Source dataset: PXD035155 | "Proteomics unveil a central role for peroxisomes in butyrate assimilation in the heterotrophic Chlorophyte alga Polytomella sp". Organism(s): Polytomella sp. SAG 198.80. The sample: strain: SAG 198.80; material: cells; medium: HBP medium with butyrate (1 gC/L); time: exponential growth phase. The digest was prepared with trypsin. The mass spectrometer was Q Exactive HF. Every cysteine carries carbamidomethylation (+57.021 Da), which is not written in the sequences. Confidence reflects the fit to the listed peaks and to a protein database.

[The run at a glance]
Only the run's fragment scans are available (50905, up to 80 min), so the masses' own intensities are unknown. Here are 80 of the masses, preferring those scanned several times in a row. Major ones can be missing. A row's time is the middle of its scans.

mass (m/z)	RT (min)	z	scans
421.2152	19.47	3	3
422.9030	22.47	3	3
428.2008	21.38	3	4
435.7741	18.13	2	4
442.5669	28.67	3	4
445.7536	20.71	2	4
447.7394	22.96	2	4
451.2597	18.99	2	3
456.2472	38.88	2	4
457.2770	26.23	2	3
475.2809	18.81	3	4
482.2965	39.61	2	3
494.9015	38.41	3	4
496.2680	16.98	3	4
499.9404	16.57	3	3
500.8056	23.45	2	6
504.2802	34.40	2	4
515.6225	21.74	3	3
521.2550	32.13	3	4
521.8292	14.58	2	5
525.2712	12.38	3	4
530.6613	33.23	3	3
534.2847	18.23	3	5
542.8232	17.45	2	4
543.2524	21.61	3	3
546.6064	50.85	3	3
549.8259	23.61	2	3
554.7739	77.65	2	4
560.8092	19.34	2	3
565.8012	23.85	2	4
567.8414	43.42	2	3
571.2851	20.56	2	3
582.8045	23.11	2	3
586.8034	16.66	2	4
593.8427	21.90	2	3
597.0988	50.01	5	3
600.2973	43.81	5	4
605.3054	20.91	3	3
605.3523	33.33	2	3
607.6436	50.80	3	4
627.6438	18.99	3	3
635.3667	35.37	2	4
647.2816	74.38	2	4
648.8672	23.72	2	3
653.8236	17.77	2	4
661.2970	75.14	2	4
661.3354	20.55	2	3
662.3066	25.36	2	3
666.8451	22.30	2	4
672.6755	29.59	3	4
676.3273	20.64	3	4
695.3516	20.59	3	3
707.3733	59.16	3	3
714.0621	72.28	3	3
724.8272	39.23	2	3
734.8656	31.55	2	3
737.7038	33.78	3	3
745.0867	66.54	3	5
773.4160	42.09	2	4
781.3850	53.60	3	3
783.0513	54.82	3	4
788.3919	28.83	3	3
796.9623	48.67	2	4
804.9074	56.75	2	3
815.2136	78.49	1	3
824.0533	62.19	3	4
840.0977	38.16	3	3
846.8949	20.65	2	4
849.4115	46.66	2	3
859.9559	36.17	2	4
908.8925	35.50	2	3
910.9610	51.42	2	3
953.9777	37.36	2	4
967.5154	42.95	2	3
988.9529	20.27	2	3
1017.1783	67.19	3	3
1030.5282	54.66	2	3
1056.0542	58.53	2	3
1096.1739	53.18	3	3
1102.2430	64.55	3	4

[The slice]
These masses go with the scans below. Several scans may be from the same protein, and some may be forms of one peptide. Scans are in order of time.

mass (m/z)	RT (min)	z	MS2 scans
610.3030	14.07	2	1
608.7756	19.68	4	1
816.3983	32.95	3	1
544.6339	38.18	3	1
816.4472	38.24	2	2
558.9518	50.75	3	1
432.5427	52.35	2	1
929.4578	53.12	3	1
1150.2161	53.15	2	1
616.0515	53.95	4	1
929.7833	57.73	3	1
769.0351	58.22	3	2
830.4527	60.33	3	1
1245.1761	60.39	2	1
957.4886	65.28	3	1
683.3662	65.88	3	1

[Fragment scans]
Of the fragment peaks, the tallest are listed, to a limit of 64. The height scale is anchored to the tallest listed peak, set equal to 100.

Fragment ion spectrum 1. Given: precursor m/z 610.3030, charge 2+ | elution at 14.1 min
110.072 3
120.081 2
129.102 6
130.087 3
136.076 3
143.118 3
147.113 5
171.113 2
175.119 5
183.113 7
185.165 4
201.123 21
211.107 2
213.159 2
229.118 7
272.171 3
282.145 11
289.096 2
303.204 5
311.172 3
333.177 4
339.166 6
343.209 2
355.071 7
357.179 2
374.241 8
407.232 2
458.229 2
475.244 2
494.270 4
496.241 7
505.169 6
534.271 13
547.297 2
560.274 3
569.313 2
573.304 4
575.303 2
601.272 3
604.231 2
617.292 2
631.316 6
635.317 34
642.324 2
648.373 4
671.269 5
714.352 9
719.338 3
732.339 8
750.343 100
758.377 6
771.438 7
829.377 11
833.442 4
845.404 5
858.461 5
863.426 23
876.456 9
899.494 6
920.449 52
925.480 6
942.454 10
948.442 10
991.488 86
Leading candidate: EVAGIDTCAGVK
Match confidence: 0.99
Matched peaks:
ion	m/z
y7	750.343
y10	991.488
y9	920.449
y6	635.317
y8	863.426
a2	201.123
y5	534.271
b3-H2O	282.145
y7-H2O	732.339
y4	374.241
y10^2+	496.241
b2	229.118
b4-H2O	339.166
y1-H2O	129.102
y1	147.113
y3	303.204
int. VA-CO	143.118
y1-NH3	130.087
b2-H2O	211.107
int. VA	171.113
b4	357.179
int. CAG	289.096

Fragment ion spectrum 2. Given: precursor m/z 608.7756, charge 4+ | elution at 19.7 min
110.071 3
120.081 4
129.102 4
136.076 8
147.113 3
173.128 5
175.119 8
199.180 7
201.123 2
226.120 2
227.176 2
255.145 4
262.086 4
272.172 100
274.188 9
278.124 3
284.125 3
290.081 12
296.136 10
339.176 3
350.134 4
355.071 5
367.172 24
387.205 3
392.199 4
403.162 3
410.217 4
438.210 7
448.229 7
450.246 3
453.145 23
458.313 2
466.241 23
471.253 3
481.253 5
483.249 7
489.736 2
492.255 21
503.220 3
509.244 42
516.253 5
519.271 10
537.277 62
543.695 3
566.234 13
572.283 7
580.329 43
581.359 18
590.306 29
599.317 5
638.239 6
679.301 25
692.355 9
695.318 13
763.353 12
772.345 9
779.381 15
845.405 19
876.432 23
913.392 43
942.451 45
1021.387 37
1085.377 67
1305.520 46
Leading candidate: IICEYLGGAVTCDAHHM(+15.99)TDPR
Match confidence: 0.90
Matched peaks:
ion	m/z
y2	272.172
y7-CH4SO	845.405
y6	772.345
immonium Y	136.076
y1	175.119
a2	199.180
b4	516.253
y2-NH3	255.145
immonium H	110.071
b3	387.205
b2	227.176

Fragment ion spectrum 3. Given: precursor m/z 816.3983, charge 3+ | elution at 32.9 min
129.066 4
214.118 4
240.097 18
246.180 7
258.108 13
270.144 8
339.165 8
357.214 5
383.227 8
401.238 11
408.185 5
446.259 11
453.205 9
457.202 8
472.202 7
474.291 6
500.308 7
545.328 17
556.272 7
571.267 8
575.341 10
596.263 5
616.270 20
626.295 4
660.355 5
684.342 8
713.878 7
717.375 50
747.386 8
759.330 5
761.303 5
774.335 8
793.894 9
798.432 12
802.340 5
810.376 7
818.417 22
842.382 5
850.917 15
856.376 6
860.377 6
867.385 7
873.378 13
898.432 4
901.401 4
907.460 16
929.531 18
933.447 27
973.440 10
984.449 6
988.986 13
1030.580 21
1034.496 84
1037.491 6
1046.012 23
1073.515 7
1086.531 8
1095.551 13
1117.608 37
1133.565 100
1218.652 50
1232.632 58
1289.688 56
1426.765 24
Leading candidate: EQVNYINCHATSTLVGDVAEVK
Match confidence: 0.99
Matched peaks:
ion	m/z
y13	1289.688
y12	1218.652
y7	717.375
y11	1117.608
y14	1426.765
y19^2+	1046.012
y10	1030.580
b5-H2O	616.270
b2-H2O	240.097
y9	929.531
y5	545.328
y17^2+	907.460
y16^2+	850.917
b2	258.108
y18^2+	988.986
y20^2+	1095.551
y8-H2O	798.432
int. STLV	401.238
y4	446.259
b4-H2O	453.205
y15^2+	793.894
y20-H2O^2+	1086.531
b3-H2O	339.165
y14^2+	713.878
y2	246.180
y19-NH3^2+	1037.491
y3-H2O	357.214
y6	660.355
int. VN	214.118

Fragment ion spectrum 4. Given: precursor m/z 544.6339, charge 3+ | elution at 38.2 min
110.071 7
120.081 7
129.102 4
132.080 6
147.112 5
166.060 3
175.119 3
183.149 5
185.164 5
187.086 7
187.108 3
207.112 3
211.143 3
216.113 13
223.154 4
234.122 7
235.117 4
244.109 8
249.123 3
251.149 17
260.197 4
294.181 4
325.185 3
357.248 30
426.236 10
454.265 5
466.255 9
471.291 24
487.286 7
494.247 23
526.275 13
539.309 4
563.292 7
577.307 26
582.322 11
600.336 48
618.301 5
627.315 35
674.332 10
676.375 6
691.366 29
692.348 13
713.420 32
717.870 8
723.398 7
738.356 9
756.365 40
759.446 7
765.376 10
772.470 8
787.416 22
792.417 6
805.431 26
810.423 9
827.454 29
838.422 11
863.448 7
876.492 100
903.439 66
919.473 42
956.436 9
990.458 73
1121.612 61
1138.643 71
Leading candidate: GWLHPTLNLENPIK
Match confidence: 0.99
Matched peaks:
ion	m/z
y10	1138.643
y10-NH3	1121.612
y5	600.336
b8	919.473
y6	713.420
y3	357.248
y7	827.454
b7	805.431
y4	471.291
b4	494.247
b7-H2O	787.416
int. LH	251.149
b6	692.348
a2	216.113
y5-H2O	582.322
b6-H2O	674.332
int. PTLN	426.236
y7-NH3	810.423
a4	466.255
b2	244.109
immonium H	110.071
y4-NH3	454.265
y1	147.112
int. PI-CO	183.149
int. LH-CO	223.154
y2	260.197
y1-H2O	129.102
int. HP	235.117
int. NPI	325.185
int. PI	211.143

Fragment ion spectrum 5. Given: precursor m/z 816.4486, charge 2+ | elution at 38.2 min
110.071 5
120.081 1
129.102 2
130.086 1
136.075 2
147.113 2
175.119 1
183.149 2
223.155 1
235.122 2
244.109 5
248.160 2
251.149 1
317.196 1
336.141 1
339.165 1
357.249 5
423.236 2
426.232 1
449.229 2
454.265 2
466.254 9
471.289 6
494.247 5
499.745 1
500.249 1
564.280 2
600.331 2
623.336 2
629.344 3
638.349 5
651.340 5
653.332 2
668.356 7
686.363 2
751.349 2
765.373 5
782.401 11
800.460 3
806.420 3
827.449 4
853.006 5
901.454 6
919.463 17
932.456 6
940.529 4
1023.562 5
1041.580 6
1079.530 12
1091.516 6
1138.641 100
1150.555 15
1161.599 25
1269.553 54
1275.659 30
Same neutral mass as scan 4, in a different charge state and at about the same time. Recurring here: that scan's b4, b8, y1, y3, y4, y5, y7 and y10.
Leading candidate: GWLHPTLNLENPIK
Match confidence: 0.99
Matched peaks:
ion	m/z
y10	1138.641
b11	1275.659
b10	1161.599
b8	919.463
a4	466.254
int. PTLNLE	668.356
y9	1041.580
b8-H2O	901.454
y4	471.289
y3	357.249
b4	494.247
b2	244.109
y11^2+	638.349
immonium H	110.071
y9-H2O	1023.562
y7	827.449
y8	940.529
y11-H2O^2+	629.344
y1-H2O	129.102
y1	147.113
y5	600.331
y4-NH3	454.265
int. PTLN	426.232
int. LH-CO	223.155
int. LH	251.149
y1-NH3	130.086

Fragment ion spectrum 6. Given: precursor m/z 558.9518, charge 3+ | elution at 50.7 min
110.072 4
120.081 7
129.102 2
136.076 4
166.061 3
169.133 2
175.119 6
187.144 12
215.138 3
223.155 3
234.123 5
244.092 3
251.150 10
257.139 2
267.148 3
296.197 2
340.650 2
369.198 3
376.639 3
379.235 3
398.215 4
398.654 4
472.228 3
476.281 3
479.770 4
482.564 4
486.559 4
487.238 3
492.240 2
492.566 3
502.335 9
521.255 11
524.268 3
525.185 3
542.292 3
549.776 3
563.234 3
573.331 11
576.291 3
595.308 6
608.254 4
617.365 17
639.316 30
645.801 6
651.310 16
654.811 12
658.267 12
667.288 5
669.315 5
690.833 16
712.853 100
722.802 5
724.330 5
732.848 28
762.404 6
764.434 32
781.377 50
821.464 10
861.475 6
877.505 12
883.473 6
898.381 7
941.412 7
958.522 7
Leading candidate: no reliable match

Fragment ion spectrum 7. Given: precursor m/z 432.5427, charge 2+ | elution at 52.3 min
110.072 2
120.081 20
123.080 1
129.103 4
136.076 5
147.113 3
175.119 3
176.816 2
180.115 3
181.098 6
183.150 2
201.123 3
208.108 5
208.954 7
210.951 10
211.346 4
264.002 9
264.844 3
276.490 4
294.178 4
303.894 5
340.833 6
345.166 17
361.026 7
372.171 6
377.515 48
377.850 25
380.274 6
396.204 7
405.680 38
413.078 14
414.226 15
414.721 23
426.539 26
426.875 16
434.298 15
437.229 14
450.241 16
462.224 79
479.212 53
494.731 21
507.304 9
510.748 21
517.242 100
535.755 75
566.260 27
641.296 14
Leading candidate: unassigned

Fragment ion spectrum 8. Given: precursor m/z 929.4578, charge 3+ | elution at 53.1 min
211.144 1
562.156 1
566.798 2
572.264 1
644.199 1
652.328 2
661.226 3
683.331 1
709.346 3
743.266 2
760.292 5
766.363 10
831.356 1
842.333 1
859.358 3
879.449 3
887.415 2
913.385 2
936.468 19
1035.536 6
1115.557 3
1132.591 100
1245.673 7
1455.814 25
Leading candidate: NGDCDVVVAGGSEAPIIPVGLGGFVACR
Match confidence: 0.90
Matched peaks:
ion	m/z
y11	1132.591
y14	1455.814
y9	936.468
y7	766.363
y12	1245.673
y10	1035.536
b7	760.292
b8	859.358
y6	709.346
y11-NH3	1115.557
y8	879.449
b6	661.226
b7-NH3	743.266
y11^2+	566.798
y5	652.328
b5	562.156
b8-NH3	842.333
int. PI	211.144
b6-NH3	644.199

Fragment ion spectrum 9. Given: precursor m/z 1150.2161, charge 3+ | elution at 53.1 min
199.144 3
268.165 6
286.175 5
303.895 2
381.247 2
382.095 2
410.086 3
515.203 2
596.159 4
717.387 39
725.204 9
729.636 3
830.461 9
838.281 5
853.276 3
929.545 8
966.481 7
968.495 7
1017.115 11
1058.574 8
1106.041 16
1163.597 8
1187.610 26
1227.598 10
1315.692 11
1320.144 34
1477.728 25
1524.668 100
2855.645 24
Leading candidate: no reliable match

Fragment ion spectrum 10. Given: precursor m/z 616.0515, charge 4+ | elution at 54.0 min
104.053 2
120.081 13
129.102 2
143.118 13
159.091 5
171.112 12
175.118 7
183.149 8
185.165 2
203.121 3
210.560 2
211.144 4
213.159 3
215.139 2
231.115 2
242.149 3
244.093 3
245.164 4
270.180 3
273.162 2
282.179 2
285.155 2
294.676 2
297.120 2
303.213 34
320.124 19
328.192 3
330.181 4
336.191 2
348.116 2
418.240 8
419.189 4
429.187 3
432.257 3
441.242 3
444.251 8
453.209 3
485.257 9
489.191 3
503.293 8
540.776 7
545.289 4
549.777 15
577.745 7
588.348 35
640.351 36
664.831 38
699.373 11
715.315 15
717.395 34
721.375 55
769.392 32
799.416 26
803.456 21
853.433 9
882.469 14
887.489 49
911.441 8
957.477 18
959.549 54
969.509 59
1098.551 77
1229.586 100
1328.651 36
Leading candidate: DGFVMGEGAGVLVMESLEHAEKR
Match confidence: 0.99
Matched peaks:
ion	m/z
y10	1229.586
y9	1098.551
y8	969.509
y12^2+	721.375
y11^2+	664.831
y11	1328.651
y5	640.351
y2	303.213
y6	769.392
y14^2+	799.416
b3	320.124
y9^2+	549.777
y7	882.469
immonium F	120.081
y8^2+	485.257
y4	503.293
y9-H2O^2+	540.776
y1	175.118
b4	419.189
int. VM-CO	203.121
int. VL	213.159
int. GEG	244.093
int. GVL	270.180
y3	432.257
int. VL-CO	185.165
immonium M	104.053
int. VM	231.115
int. GAGV	285.155

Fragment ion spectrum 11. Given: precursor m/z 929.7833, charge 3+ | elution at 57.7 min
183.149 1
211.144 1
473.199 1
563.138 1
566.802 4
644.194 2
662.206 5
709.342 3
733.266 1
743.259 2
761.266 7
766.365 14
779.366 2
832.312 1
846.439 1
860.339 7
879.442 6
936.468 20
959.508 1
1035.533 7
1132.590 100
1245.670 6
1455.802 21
Compared with scan 8, the neutral mass is about 0.98 Da heavier. Shared peaks include scan 8's y7, y8, y9, y10, y11, y11^2+, y12 and y14. Moved by the same mass: that scan's b5 to 563.138, b6 to 662.206, b7 to 761.266, b8 to 860.339.
Leading candidate: N(+0.98)GDCDVVVAGGSEAPIIPVGLGGFVACR
Match confidence: 0.85
Matched peaks:
ion	m/z
y11	1132.590
y14	1455.802
y9	936.468
y7	766.365
b8	860.339
b7	761.266
y10	1035.533
y8	879.442
y12	1245.670
b6	662.206
y11^2+	566.802
y6	709.342
b7-H2O	743.259
b6-H2O	644.194
b5	563.138
int. PI-CO	183.149
int. PI	211.144

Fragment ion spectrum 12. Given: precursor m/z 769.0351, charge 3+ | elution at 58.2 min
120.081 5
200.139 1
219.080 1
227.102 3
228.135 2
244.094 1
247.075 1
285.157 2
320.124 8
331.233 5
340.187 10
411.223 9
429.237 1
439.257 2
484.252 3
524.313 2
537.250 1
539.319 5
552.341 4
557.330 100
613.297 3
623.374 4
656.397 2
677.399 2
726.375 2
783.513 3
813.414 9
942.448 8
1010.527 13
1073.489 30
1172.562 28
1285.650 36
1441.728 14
Relative to scan 10, this peptide measures about 156.09 Da lighter. Shared peaks include scan 10's b3. Moved by the same mass: scan 10's y5 to 484.252 (y4 here), y6 to 613.297 (y5 here), y7 to 726.375 (y6 here), y8 to 813.414 (y7 here), y9 to 942.448 (y8 here).
Leading candidate: DGFVMGEGAGVLVMESLEHAEK
Match confidence: 0.90
Matched peaks:
ion	m/z
y11	1285.650
y9	1073.489
y10	1172.562
y13	1441.728
y7	813.414
y8	942.448
b3	320.124
immonium F	120.081
y5	613.297
y4	484.252
y6	726.375
int. AGV	228.135
int. GAGV	285.157
int. GEG	244.094
y9^2+	537.250

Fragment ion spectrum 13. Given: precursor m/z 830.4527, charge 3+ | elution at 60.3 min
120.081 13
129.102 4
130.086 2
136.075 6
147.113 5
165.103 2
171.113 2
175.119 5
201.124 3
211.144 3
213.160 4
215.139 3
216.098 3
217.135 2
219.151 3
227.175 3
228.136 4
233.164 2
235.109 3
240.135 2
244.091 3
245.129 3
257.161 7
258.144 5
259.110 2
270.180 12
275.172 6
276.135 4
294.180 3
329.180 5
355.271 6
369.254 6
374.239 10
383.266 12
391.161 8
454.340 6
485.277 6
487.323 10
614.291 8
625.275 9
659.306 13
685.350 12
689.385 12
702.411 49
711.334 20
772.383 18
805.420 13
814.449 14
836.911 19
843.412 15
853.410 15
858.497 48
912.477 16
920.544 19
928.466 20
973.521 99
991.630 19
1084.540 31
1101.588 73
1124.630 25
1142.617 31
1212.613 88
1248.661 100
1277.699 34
Leading candidate: VGILVGSGMGGLTVFQDGVTNLVQK
Match confidence: 0.99
Matched peaks:
ion	m/z
y11	1248.661
y9	973.521
y10	1101.588
y6	702.411
y8	858.497
b13	1142.617
b13-H2O	1124.630
b9	814.449
immonium F	120.081
b3	270.180
b4	383.266
y4	487.323
y3	374.239
int. FQD	391.161
y2-H2O	257.161
y2	275.172
a4	355.271
y2-NH3	258.144
int. TNL	329.180
y1	147.113
int. NL	228.136
int. FQ	276.135
a2	129.102
int. LV	213.160
int. LT	215.139
int. TN	216.098
int. QD	244.091
int. TV	201.124
int. IL	227.175
y1-NH3	130.086
int. GI	171.113

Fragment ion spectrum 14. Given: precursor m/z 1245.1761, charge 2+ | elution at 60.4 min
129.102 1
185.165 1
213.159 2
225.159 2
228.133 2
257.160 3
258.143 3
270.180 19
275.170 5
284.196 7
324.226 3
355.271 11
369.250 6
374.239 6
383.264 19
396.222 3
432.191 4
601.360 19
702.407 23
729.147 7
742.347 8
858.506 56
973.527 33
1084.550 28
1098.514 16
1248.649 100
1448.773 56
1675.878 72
Same neutral mass as scan 13, at another charge and at about the same time. Recurring here: that scan's b3, b4, y2, y3, y6, y8, y9 and y11.
Leading candidate: VGILVGSGMGGLTVFQDGVTNLVQK
Match confidence: 0.90
Matched peaks:
ion	m/z
y11	1248.649
y16	1675.878
y8	858.506
y13	1448.773
y9	973.527
y10-NH3	1084.550
y6	702.407
b4	383.264
b3	270.180
y5	601.360
a4	355.271
int. GIL	284.196
y3	374.239
y2	275.170
y2-NH3	258.143
y2-H2O	257.160
int. NL	228.133
int. LV	213.159
int. LV-CO	185.165
a2	129.102

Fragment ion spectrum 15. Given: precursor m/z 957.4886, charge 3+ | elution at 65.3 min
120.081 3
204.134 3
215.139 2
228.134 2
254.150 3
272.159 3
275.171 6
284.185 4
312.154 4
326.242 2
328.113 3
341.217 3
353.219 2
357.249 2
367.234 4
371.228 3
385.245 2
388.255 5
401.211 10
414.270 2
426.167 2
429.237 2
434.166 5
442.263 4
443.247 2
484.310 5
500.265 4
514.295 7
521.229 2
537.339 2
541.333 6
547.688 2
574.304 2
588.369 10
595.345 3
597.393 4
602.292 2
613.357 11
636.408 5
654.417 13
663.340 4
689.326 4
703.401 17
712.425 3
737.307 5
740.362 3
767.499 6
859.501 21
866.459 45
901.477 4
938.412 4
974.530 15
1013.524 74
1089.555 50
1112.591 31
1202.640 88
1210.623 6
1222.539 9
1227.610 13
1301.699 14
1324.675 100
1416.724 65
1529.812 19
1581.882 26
Leading candidate: IVITGLGLCSVFGNDPDVFYDSLLAGK
Match confidence: 0.99
Matched peaks:
ion	m/z
y12	1324.675
y9	1013.524
y8	866.459
y10	1112.591
y7	703.401
b7	654.417
y11	1227.610
y6	588.369
y3	275.171
b8	767.499
b5	484.310
int. FGND	434.166
y4	388.255
int. PDVFYD	737.307
b7-H2O	636.408
b6	597.393
int. PDV	312.154
int. GLGL	341.217
int. ITG	272.159
y4-NH3	371.228
immonium F	120.081
int. ITG-H2O	254.150
y2	204.134
int. DPD	328.113
int. ITGL	385.245
int. FYD	426.167
int. GLG	228.134
b3	326.242
int. IT	215.139

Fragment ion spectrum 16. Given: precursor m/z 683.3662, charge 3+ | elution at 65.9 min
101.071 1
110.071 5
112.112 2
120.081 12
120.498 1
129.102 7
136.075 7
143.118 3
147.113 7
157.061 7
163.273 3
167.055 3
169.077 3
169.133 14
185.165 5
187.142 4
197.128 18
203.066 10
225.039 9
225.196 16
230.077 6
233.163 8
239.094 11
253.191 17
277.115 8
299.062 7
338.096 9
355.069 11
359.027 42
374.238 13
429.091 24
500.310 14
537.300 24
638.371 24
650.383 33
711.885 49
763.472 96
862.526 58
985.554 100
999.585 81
Leading candidate: SDNPVIFFEHVLLYNLK
Match confidence: 0.99
Matched peaks:
ion	m/z
y6	763.472
y8	999.585
y7	862.526
y11^2+	711.885
y5	650.383
y10^2+	638.371
y4	537.300
int. PV	197.128
int. PV-CO	169.133
y8^2+	500.310
y3	374.238
immonium F	120.081
b2	203.066
int. FE	277.115
immonium Y	136.075
y1-H2O	129.102
y1	147.113
int. DN	230.077
immonium H	110.071

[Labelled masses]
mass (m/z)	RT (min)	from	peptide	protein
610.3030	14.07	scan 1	EVAGIDTCAGVK	3-oxoacyl-[acyl-carrier-protein] synthase (A0A7S0V9B0)
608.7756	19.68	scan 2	IICEYLGGAVTCDAHHM(+15.99)TDPR	3-oxoacyl-[acyl-carrier-protein] synthase (A0A7S0V9B0)
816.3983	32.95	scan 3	EQVNYINCHATSTLVGDVAEVK	3-oxoacyl-[acyl-carrier-protein] synthase (A0A7S0V9B0)
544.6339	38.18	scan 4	GWLHPTLNLENPIK	3-oxoacyl-[acyl-carrier-protein] synthase (A0A7S0V9B0)
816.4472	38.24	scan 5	GWLHPTLNLENPIK	3-oxoacyl-[acyl-carrier-protein] synthase (A0A7S0V9B0)
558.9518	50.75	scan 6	no label	-
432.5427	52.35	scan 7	no label	-
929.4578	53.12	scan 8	NGDCDVVVAGGSEAPIIPVGLGGFVACR	3-oxoacyl-[acyl-carrier-protein] synthase (A0A7S0V9B0)
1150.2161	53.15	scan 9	no label	-
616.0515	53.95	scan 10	DGFVMGEGAGVLVMESLEHAEKR	3-oxoacyl-[acyl-carrier-protein] synthase (A0A7S0V9B0)
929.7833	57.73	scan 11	N(+0.98)GDCDVVVAGGSEAPIIPVGLGGFVACR	3-oxoacyl-[acyl-carrier-protein] synthase (A0A7S0V9B0)
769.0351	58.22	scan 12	DGFVMGEGAGVLVMESLEHAEK	3-oxoacyl-[acyl-carrier-protein] synthase (A0A7S0V9B0)
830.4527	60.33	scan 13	VGILVGSGMGGLTVFQDGVTNLVQK	3-oxoacyl-[acyl-carrier-protein] synthase (A0A7S0V9B0)
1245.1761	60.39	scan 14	VGILVGSGMGGLTVFQDGVTNLVQK	3-oxoacyl-[acyl-carrier-protein] synthase (A0A7S0V9B0)
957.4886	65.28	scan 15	IVITGLGLCSVFGNDPDVFYDSLLAGK	3-oxoacyl-[acyl-carrier-protein] synthase (A0A7S0V9B0)
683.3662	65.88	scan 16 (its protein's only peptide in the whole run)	SDNPVIFFEHVLLYNLK	pyruvate dehydrogenase (acetyl-transferring) (A0A7S0VAF1) (rests on one peptide)

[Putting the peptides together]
- Scans 1, 2, 3, 4, 5, 8, 10, 11, 12, 13, 14 and 15: 9 peptides of 3-oxoacyl-[acyl-carrier-protein] synthase (PPAR00522_LOCUS16765, A0A7S0V9B0, Polytomella parva). These scans cover residues 41-67, 143-167, 222-249, 270-292, 296-316, 338-359 and 402-427 of its 456 residues.